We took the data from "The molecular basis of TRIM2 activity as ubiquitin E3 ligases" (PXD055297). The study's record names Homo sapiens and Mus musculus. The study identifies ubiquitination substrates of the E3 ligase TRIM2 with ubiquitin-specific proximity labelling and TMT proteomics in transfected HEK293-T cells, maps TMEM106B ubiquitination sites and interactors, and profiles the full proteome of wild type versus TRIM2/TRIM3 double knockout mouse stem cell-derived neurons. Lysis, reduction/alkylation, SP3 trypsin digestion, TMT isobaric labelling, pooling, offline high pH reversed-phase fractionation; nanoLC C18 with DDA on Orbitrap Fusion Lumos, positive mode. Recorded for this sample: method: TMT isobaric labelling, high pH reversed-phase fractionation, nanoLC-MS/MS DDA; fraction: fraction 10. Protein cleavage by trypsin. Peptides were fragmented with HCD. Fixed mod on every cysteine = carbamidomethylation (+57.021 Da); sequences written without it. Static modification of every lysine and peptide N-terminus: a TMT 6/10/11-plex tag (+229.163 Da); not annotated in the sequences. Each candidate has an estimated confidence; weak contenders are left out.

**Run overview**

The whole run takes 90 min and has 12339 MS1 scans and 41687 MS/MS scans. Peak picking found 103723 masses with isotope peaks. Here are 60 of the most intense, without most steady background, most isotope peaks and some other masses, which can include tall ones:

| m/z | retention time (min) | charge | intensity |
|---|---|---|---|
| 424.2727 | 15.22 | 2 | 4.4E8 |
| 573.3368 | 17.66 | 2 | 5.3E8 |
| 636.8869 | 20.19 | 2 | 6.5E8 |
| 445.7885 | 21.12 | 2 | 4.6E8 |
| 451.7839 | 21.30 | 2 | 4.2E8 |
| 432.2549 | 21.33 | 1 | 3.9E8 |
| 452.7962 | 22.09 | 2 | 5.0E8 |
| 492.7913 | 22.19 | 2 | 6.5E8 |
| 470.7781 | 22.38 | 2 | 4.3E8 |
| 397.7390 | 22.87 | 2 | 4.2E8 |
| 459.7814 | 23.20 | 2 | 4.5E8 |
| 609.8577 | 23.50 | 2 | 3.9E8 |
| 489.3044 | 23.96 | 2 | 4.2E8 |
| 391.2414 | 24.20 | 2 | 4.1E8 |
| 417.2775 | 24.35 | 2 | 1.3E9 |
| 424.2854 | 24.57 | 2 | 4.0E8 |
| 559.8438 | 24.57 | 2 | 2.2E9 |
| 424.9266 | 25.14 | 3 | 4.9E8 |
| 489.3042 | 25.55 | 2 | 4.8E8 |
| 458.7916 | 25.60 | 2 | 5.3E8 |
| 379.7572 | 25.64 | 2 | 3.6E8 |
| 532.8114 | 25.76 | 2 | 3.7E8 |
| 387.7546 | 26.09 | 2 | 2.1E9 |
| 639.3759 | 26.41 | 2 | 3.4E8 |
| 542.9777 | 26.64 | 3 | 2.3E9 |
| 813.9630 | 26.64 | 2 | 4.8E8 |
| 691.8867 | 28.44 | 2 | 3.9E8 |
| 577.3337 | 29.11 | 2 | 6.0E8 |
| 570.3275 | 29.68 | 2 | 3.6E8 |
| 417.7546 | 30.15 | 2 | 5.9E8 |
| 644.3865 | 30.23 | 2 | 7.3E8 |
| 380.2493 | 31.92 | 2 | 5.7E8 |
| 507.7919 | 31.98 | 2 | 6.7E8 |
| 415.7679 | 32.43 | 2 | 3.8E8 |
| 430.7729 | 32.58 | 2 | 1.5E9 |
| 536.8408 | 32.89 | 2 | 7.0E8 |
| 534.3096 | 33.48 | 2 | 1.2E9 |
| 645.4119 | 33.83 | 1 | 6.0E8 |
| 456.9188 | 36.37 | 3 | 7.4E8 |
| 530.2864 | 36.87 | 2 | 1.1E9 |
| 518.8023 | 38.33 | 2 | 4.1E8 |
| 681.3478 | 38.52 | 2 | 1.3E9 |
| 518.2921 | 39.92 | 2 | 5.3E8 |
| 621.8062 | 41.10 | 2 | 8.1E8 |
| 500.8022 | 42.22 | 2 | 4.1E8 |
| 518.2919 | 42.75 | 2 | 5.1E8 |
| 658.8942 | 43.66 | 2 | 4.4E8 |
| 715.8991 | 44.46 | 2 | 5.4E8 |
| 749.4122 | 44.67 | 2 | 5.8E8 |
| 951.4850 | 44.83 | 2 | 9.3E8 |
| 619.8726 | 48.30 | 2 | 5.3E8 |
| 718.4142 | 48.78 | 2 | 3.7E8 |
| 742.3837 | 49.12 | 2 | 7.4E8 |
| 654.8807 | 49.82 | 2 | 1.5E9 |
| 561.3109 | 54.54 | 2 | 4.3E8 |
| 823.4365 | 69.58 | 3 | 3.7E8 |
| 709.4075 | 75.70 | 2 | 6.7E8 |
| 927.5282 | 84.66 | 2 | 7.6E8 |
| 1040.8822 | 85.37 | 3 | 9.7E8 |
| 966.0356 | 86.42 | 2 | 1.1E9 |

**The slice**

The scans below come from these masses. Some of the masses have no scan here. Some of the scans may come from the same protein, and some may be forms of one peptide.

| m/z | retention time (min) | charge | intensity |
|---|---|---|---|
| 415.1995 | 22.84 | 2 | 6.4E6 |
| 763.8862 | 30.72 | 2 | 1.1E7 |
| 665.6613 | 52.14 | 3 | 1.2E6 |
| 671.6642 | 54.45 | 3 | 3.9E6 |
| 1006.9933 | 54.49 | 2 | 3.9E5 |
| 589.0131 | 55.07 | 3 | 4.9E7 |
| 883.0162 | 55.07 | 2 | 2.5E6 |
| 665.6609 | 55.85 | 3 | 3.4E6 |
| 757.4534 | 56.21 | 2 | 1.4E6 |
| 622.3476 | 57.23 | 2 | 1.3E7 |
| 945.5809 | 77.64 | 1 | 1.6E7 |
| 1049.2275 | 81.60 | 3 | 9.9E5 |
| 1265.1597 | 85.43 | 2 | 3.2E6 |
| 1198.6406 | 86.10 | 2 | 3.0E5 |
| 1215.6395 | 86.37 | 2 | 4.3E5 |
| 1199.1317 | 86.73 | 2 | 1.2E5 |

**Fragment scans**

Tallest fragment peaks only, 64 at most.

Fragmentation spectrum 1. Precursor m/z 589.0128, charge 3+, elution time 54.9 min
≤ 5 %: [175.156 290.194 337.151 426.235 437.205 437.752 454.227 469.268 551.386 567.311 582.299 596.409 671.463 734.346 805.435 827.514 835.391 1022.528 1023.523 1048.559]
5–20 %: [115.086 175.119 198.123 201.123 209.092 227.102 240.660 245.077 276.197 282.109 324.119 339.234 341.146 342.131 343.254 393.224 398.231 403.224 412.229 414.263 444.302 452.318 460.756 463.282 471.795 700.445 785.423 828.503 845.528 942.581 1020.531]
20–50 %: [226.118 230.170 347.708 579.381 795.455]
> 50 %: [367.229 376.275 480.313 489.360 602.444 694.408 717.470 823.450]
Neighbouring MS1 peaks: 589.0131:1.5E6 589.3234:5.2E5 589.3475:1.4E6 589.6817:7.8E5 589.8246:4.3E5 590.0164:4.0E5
Assigned peaks: 376.275 is y1 +K; 489.360 is y2 +I; 602.444 is y3 +L; 717.470 is y4 +N[+0.9840]; 845.528 is y5 +Q; 942.581 is y6 +P; 471.795 is y6++; 367.229 is b1 +H; 480.313 is b2 +L; 240.660 is b2++; 579.381 is b3 +V; 290.194 is b3++; 694.408 is b4 +D; 347.708 is b4++; 823.450 is b5 +E; 412.229 is b5++; 460.756 is b6++ +P; 1048.559 is b7 +Q; 582.299 is b8++ +N[+0.9840]; 700.445 is y4-NH3; 828.503 is y5-NH3; 463.282 is y6-NH3++; 805.435 is b5-H2O; 403.224 is b5-H2O++; 339.234 is a1; 452.318 is a2; 551.386 is a3; 795.455 is a5; 198.123 is internal-PQ-CO; 209.092 is internal-EP-H2O; 226.118 is internal-PQ; 227.102 is internal-EP; 245.077 is internal-DE; 324.119 is internal-DEP-H2O; 341.146 is internal-PQN[+0.9840]; 342.131 is internal-DEP; 454.227 is internal-PQN[+0.9840]L; 567.311 is internal-PQN[+0.9840]LI; 230.170 is intact tag
Match: HLVDEPQN[+0.9840]LIK - 99%
Protein: Albumin (ALB, P02769, Bos taurus), a common contaminant

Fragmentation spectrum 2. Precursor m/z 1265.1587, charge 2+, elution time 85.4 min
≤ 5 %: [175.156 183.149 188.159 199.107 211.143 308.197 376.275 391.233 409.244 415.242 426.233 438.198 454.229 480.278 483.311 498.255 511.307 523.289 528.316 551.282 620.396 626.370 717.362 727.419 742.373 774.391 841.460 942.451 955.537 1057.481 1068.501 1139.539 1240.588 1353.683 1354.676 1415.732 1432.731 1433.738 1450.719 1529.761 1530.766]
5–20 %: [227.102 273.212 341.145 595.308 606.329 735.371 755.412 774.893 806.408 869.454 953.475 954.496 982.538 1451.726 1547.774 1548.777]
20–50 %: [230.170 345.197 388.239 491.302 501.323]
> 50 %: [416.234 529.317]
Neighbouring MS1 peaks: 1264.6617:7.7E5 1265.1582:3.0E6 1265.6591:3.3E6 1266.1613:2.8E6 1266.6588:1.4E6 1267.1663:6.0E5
Assigned peaks: 491.302 is y2 +KD; 606.329 is y3 +D; 735.371 is y4 +E; 806.408 is y5 +A; 953.475 is y6 +F; 1068.501 is y7 +D; 1139.539 is y8 +A; 1240.588 is y9 +T; 1353.683 is y10 +L; 1450.719 is y11 +P; 1547.774 is y12 +P; 774.391 is y12++; 345.197 is b1 +D; 416.234 is b2 +A; 529.317 is b3 +I; 626.370 is b4 +P; 755.412 is b5 +E; 869.454 is b6 +N; 982.538 is b7 +L; 717.362 is y4-H2O; 1529.761 is y12-H2O; 511.307 is b3-H2O; 388.239 is a2; 501.323 is a3; 727.419 is a5; 841.460 is a6; 183.149 is internal-IP-CO; 199.107 is internal-PE-CO; 211.143 is internal-IP; 227.102 is internal-PE; 308.197 is internal-LPP; 341.145 is internal-PEN; 409.244 is internal-PPLT; 454.229 is internal-IPEN; 480.278 is internal-PPLTA; 498.255 is internal-PLTAD; 551.282 is internal-PENLP; 595.308 is internal-PPLTAD; 230.170 is intact tag; 774.893 is y12++ iso1; 1354.676 is y10 iso1; 1451.726 is y11 iso1; 1530.766 is y12-H2O iso1; 1548.777 is y12 iso1
Match: DAIPENLPPLTADFAEDKD - 99%
Protein: Albumin (ALB, P02769, Bos taurus), a common contaminant

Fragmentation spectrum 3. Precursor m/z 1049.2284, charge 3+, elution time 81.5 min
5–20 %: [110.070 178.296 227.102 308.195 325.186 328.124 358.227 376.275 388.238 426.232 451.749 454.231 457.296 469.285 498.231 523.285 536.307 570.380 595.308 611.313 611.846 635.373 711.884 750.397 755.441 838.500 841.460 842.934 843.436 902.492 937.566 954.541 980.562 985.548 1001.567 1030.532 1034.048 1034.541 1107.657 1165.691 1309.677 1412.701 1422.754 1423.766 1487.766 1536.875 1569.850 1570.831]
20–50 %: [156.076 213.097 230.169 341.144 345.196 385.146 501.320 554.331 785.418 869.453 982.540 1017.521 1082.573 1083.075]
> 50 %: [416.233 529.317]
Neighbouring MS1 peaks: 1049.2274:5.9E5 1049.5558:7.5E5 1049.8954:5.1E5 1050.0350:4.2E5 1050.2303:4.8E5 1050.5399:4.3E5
Compared with scan 2, this peptide measures about 616.36 Da heavier. The peaks in common include that scan's b1, b2, b3, b6 and b7. Shifted by that mass, divided by the ion's charge: that scan's y2 to 1107.657 (y5 here), y5 to 1422.754 (y8 here), y12++ to 1082.573 (y15++ here).
Assigned peaks: 376.275 is y1 +K; 536.307 is y2 +C; 635.373 is y3 +V; 750.397 is y4 +D; 1107.657 is y5 +K; 554.331 is y5++; 611.846 is y6++ +D; 1422.754 is y8 +AE; 711.884 is y8++; 785.418 is y9++ +F; 842.934 is y10++ +D; 1034.048 is y14++; 1082.573 is y15++ +P; 345.196 is b1 +D; 416.233 is b2 +A; 529.317 is b3 +I; 869.453 is b6 +PEN; 982.540 is b7 +L; 388.238 is a2; 501.320 is a3; 841.460 is a6; 954.541 is a7; 227.102 is internal-PE; 308.195 is internal-LPP; 325.186 is internal-NLP; 341.144 is internal-PEN; 454.231 is internal-IPEN; 595.308 is internal-PPLTAD; 230.169 is intact tag; 843.436 is y10++ iso1; 1034.541 is y14++ iso1; 1083.075 is y15++ iso1
Match: DAIPENLPPLTADFAEDKDVCK - 99%
Protein: Albumin (ALB, P02769, Bos taurus), a common contaminant

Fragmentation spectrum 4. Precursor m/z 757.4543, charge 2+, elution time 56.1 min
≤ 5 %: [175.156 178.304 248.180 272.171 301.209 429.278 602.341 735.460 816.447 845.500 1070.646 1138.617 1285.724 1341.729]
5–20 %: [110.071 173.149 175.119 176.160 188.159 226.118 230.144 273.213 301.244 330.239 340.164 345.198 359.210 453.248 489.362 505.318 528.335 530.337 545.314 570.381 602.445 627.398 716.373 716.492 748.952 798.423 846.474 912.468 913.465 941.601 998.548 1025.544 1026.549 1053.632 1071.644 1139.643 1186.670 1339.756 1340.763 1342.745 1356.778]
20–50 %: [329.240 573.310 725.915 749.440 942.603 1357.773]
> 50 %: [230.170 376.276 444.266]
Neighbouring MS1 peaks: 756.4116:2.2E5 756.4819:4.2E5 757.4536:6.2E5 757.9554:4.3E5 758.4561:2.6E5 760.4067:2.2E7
Against scan 1, this peptide measures about 251.12 Da lighter. Recurring here: scan 1's y1, y2 and y3.
Assigned peaks: 376.276 is y1 +K; 489.362 is y2 +I; 602.445 is y3 +L; 716.492 is y4 +N; 941.601 is y6 +PQ; 1070.646 is y7 +E; 329.240 is b1 +V; 444.266 is b2 +D; 573.310 is b3 +E; 798.423 is b5 +PQ; 912.468 is b6 +N; 1025.544 is b7 +L; 301.244 is a1; 545.314 is a3; 340.164 is internal-PQN; 453.248 is internal-PQNL; 230.170 is intact tag
Match: VDEPQNLIK - 99%
Protein: Albumin (ALB, P02769, Bos taurus), a common contaminant

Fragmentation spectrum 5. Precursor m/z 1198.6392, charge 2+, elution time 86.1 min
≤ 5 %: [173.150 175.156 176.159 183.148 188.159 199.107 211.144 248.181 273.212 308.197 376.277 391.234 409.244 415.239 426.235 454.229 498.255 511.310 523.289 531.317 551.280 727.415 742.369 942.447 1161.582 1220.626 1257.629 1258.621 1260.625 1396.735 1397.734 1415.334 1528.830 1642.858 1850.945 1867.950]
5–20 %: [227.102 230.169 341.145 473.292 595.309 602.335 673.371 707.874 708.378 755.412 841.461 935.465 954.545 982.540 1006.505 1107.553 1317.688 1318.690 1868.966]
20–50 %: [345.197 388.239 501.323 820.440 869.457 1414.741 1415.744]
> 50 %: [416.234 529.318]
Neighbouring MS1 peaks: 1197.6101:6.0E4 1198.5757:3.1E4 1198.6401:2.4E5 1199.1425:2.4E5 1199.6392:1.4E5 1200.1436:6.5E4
Relative to scan 2, the neutral mass is about 133.04 Da lighter. The peaks in common include that scan's b1, b2, b3, b5, b6 and b7. Moved by the same mass: scan 2's y3 to 473.292 (y2 here), y4 to 602.335 (y3 here), y5 to 673.371 (y4 here), y6 to 820.440 (y5 here), y7 to 935.465 (y6 here).
Assigned peaks: 376.277 is y1 +K; 473.292 is y2 +D[-18.0106]; 602.335 is y3 +E; 673.371 is y4 +A; 820.440 is y5 +F; 935.465 is y6 +D; 1006.505 is y7 +A; 1107.553 is y8 +T; 1220.626 is y9 +L; 1317.688 is y10 +P; 1414.741 is y11 +P; 707.874 is y11++; 1867.950 is y15; 345.197 is b1 +D; 416.234 is b2 +A; 529.318 is b3 +I; 755.412 is b5 +PE; 869.457 is b6 +N; 982.540 is b7 +L; 1396.735 is y11-H2O; 1850.945 is y15-NH3; 511.310 is b3-H2O; 388.239 is a2; 501.323 is a3; 727.415 is a5; 841.461 is a6; 954.545 is a7; 183.148 is internal-IP-CO; 199.107 is internal-PE-CO; 211.144 is internal-IP; 227.102 is internal-PE; 308.197 is internal-LPP; 341.145 is internal-PEN; 409.244 is internal-PPLT; 454.229 is internal-IPEN; 498.255 is internal-PLTAD; 551.280 is internal-PENLP; 595.309 is internal-PPLTAD; 230.169 is intact tag; 708.378 is y11++ iso1; 1318.690 is y10 iso1; 1397.734 is y11-H2O iso1; 1415.744 is y11 iso1
Match: DAIPENLPPLTADFAED[-18.0106]K - 90%
Protein: Albumin (ALB, P02769, Bos taurus), a common contaminant

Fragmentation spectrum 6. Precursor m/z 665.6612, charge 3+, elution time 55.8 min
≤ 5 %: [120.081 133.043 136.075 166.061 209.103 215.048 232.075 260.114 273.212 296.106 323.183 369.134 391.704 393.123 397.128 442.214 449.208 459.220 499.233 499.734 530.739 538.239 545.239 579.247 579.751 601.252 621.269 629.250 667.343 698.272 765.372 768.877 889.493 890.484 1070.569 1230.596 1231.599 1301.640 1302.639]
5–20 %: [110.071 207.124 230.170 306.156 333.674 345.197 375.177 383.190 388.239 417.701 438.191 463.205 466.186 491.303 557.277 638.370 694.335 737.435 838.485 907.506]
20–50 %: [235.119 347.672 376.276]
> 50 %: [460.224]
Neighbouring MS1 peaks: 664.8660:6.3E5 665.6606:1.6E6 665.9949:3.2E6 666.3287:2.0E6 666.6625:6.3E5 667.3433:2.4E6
Assigned peaks: 376.276 is y1 +K; 491.303 is y2 +D; 638.370 is y3 +F; 737.435 is y4 +V; 838.485 is y5 +T; 907.506 is y6 +S[-18.0106]; 1070.569 is y7 +Y; 1230.596 is y8 +C; 1301.640 is y9 +A; 345.197 is b1 +D; 460.224 is b2 +D; 557.277 is b3 +P; 694.335 is b4 +H; 347.672 is b4++; 765.372 is b5 +A; 383.190 is b5++; 463.205 is b6++ +C; 579.247 is b8++ +YS[-18.0106]; 889.493 is y6-H2O; 890.484 is y6-NH3; 442.214 is b2-H2O; 207.124 is internal-PH-CO; 209.103 is internal-HA; 232.075 is internal-AC; 235.119 is internal-PH; 306.156 is internal-PHA; 369.134 is internal-HAC; 393.123 is internal-CYS[-18.0106]; 466.186 is internal-PHAC; 629.250 is internal-PHACY; 698.272 is internal-PHACYS[-18.0106]; 110.071 is Imm-H; 120.081 is Imm-F; 133.043 is Imm-C(cam); 136.075 is Imm-Y; 230.170 is intact tag; 579.751 is b8++ iso1; 1231.599 is y8 iso1; 1302.639 is y9 iso1
Match: DDPHACYS[-18.0106]TVFDK - 90%
Protein: Albumin (ALB, P02769, Bos taurus), a common contaminant

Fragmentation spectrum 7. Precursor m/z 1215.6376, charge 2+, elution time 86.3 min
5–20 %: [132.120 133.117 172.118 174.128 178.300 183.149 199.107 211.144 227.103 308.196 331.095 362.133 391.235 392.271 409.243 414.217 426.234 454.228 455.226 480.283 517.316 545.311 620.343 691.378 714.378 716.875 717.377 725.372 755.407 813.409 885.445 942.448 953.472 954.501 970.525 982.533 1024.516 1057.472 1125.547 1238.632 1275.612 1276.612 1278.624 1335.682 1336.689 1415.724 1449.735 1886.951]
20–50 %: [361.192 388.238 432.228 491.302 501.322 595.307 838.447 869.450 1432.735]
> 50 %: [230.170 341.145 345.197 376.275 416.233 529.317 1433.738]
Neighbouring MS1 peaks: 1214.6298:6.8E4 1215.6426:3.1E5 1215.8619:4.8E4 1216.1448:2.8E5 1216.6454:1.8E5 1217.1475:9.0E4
Assigned peaks: 376.275 is y1 +K; 491.302 is y2 +D; 620.343 is y3 +E; 691.378 is y4 +A; 838.447 is y5 +F; 953.472 is y6 +D; 1024.516 is y7 +A; 1125.547 is y8 +T; 1238.632 is y9 +L; 1335.682 is y10 +P; 345.197 is b1 +D; 416.233 is b2 +A; 529.317 is b3 +I; 755.407 is b5 +PE; 869.450 is b6 +N; 982.533 is b7 +L; 388.238 is a2; 501.322 is a3; 183.149 is internal-IP-CO; 199.107 is internal-PE-CO; 211.144 is internal-IP; 227.103 is internal-PE; 341.145 is internal-PEN; 454.228 is internal-IPEN; 230.170 is intact tag; 1336.689 is y10 iso1
Match: DAIPENLP[+15.9949]PLTADFAEDK - 25%; DAIP[+15.9949]ENLPPLTADFAEDK - 15%; none of these - 60%
These differ only in where the modification sits.
Protein: Albumin (ALB, P02769, Bos taurus), a common contaminant, if the peptide is right

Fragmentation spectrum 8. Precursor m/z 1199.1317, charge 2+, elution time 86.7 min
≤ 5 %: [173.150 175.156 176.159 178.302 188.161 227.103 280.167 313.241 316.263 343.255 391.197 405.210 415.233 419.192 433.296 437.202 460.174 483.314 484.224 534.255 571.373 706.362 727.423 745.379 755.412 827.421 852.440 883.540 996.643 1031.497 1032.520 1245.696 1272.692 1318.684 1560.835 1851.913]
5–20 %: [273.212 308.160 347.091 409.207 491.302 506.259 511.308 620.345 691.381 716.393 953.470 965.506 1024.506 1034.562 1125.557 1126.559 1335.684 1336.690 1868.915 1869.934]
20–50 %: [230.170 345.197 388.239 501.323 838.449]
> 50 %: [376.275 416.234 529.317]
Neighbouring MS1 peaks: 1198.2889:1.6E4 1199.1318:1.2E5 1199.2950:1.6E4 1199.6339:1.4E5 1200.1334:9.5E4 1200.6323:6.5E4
Compared with scan 5, the neutral mass is about 0.98 Da heavier. Shared peaks include scan 5's b1, b2, b3, b5 and y1.
Assigned peaks: 376.275 is y1 +K; 491.302 is y2 +D; 620.345 is y3 +E; 691.381 is y4 +A; 838.449 is y5 +F; 953.470 is y6 +D; 1024.506 is y7 +A; 1125.557 is y8 +T; 1335.684 is y10 +PL; 345.197 is b1 +D; 416.234 is b2 +A; 529.317 is b3 +I; 755.412 is b5 +PE; 965.506 is b7 +N[-17.0265]L; 1272.692 is b10 +PPL; 1318.684 is y10-NH3; 1851.913 is y15-NH3; 511.308 is b3-H2O; 388.239 is a2; 501.323 is a3; 227.103 is internal-PE; 308.160 is internal-N[-17.0265]LP; 405.210 is internal-N[-17.0265]LPP; 437.202 is internal-IPEN[-17.0265]; 534.255 is internal-PEN[-17.0265]LP; 230.170 is intact tag; 1126.559 is y8 iso1; 1336.690 is y10 iso1
Match: DAIPEN[-17.0265]LPPLTADFAEDK - 75%; none of these - 25%
Protein: Albumin (ALB, P02769, Bos taurus), a common contaminant, if the peptide is right

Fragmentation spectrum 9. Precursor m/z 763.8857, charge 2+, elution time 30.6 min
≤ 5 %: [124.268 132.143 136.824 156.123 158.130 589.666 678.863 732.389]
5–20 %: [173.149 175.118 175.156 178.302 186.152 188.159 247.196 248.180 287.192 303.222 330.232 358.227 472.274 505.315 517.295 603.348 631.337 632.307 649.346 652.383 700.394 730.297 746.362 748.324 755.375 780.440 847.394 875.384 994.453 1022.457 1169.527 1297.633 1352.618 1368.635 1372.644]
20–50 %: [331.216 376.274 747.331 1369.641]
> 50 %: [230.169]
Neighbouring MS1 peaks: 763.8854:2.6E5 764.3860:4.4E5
Assigned peaks: 376.274 is y1 +K; 505.315 is y2 +E; 652.383 is y3 +F; 780.440 is y4 +Q; 1169.527 is y7 +NCD; 358.227 is b1 +Q; 472.274 is b2 +N; 632.307 is b3 +C; 747.331 is b4 +D; 875.384 is b5 +Q; 1022.457 is b6 +F; 730.297 is b4-NH3; 330.232 is a1; 847.394 is a5; 994.453 is a6; 755.375 is prec-NH3++; 230.169 is intact tag
Match: QNCDQFEK - 99%
Protein: Albumin (ALB, P02769, Bos taurus), a common contaminant

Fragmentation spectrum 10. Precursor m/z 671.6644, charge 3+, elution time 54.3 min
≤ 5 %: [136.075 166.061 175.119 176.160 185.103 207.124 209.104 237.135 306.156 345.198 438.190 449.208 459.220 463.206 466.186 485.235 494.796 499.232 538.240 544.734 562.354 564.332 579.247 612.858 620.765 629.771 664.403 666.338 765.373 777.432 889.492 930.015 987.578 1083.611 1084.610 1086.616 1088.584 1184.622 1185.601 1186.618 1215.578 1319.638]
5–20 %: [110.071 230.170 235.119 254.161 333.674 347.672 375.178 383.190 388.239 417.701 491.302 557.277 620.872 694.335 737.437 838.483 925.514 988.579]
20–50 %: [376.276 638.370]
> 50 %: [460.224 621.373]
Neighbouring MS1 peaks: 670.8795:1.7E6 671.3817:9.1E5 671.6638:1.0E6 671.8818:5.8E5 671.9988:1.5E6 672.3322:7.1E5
Compared with scan 6, this peptide measures about 18.01 Da heavier. The peaks in common include scan 6's b5, b5++, b6++, y1, y2, y3, y4 and y5. Moved by the same mass: scan 6's y6 to 925.514, y7 to 1088.584, y9 to 1319.638.
Assigned peaks: 376.276 is y1 +K; 491.302 is y2 +D; 638.370 is y3 +F; 737.437 is y4 +V; 838.483 is y5 +T; 925.514 is y6 +S; 1088.584 is y7 +Y; 1319.638 is y9 +AC; 345.198 is b1 +D; 460.224 is b2 +D; 557.277 is b3 +P; 694.335 is b4 +H; 347.672 is b4++; 765.373 is b5 +A; 383.190 is b5++; 463.206 is b6++ +C; 544.734 is b7++ +Y; 579.247 is b8-H2O++; 629.771 is b9-H2O++; 666.338 is a4; 207.124 is internal-PH-CO; 209.104 is internal-HA; 235.119 is internal-PH; 306.156 is internal-PHA; 466.186 is internal-PHAC; 110.071 is Imm-H; 136.075 is Imm-Y; 230.170 is intact tag
Match: DDPHACYSTVFDK - 99%
Protein: Albumin (ALB, P02769, Bos taurus), a common contaminant

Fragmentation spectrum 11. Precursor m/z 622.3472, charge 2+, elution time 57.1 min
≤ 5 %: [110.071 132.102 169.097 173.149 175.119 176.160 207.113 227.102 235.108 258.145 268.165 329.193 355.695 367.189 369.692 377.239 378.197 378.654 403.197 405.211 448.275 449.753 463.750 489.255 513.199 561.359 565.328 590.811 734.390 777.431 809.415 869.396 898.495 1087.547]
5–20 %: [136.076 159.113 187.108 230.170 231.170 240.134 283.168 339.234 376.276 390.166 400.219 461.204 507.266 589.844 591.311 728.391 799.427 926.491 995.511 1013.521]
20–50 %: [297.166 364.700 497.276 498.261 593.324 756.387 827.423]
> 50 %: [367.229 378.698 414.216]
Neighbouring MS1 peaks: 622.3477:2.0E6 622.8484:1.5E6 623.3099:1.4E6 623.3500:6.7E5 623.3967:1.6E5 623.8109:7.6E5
Assigned peaks: 132.102 is y1 +L; 231.170 is y2 +V; 367.229 is b1 +H; 593.324 is b3 +PE; 756.387 is b4 +Y; 378.698 is b4++; 827.423 is b5 +A; 414.216 is b5++; 926.491 is b6 +V; 463.750 is b6++; 1013.521 is b7 +S; 507.266 is b7++; 369.692 is b4-H2O++; 809.415 is b5-H2O; 405.211 is b5-H2O++; 995.511 is b7-H2O; 498.261 is b7-H2O++; 339.234 is a1; 565.328 is a3; 728.391 is a4; 799.427 is a5; 898.495 is a6; 159.113 is internal-VS-CO; 169.097 is internal-VS-H2O; 187.108 is internal-VS; 207.113 is internal-YA-CO; 227.102 is internal-PE; 235.108 is internal-YA; 240.134 is internal-AVS-H2O; 258.145 is internal-AVS; 390.166 is internal-PEY; 461.204 is internal-PEYA; 110.071 is Imm-H; 136.076 is Imm-Y; 230.170 is intact tag
Match: HPEYAVSVL - 99%
Protein: Albumin (ALB, P02769, Bos taurus), a common contaminant

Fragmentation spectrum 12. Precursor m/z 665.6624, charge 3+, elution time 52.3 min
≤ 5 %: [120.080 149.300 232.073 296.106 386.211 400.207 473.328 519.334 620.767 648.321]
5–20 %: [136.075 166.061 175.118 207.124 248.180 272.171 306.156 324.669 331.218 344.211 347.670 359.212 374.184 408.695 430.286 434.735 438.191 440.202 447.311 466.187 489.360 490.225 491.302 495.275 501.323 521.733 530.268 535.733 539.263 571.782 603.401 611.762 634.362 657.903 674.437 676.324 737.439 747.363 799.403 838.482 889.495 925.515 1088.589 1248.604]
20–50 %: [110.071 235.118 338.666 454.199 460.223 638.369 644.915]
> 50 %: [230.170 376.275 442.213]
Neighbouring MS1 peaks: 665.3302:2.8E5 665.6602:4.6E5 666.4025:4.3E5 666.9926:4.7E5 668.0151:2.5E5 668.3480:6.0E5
Assigned peaks: nothing assigned
Match: unidentified

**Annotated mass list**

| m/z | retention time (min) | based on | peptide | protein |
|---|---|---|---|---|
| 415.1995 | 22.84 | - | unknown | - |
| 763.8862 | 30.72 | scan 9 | QNCDQFEK | ALB of Bos taurus, a contaminant |
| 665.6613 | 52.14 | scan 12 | unknown | - |
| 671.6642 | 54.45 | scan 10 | DDPHACYSTVFDK | ALB of Bos taurus, a contaminant |
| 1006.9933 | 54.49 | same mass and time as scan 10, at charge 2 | DDPHACYSTVFDK | ALB of Bos taurus, a contaminant |
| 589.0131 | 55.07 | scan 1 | HLVDEPQN[+0.9840]LIK | ALB of Bos taurus, a contaminant |
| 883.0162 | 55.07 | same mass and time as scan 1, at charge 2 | HLVDEPQN[+0.9840]LIK | ALB of Bos taurus, a contaminant |
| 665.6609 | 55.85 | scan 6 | DDPHACYS[-18.0106]TVFDK | ALB of Bos taurus, a contaminant |
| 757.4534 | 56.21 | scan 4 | VDEPQNLIK | ALB of Bos taurus, a contaminant |
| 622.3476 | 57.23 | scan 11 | HPEYAVSVL | ALB of Bos taurus, a contaminant |
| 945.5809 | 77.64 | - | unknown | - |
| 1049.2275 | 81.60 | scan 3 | DAIPENLPPLTADFAEDKDVCK | ALB of Bos taurus, a contaminant |
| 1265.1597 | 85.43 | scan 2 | DAIPENLPPLTADFAEDKD | ALB of Bos taurus, a contaminant |
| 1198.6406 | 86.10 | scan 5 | DAIPENLPPLTADFAED[-18.0106]K | ALB of Bos taurus, a contaminant |
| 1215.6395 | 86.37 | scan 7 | DAIPENLP[+15.9949]PLTADFAEDK (only a guess) | ALB of Bos taurus, a contaminant, if the peptide is right |
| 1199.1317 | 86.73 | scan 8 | DAIPEN[-17.0265]LPPLTADFAEDK (uncertain) | ALB of Bos taurus, a contaminant, if the peptide is right |

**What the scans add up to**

- Scans 1, 2, 3, 4, 5, 6, 9, 10 and 11: 8 peptides of Albumin (ALB, P02769, Bos taurus), a common contaminant. These scans cover residues 319-340, 361-369, 387-399 and 402-420 of its 607 residues. Scans 7 and 8 may belong here too.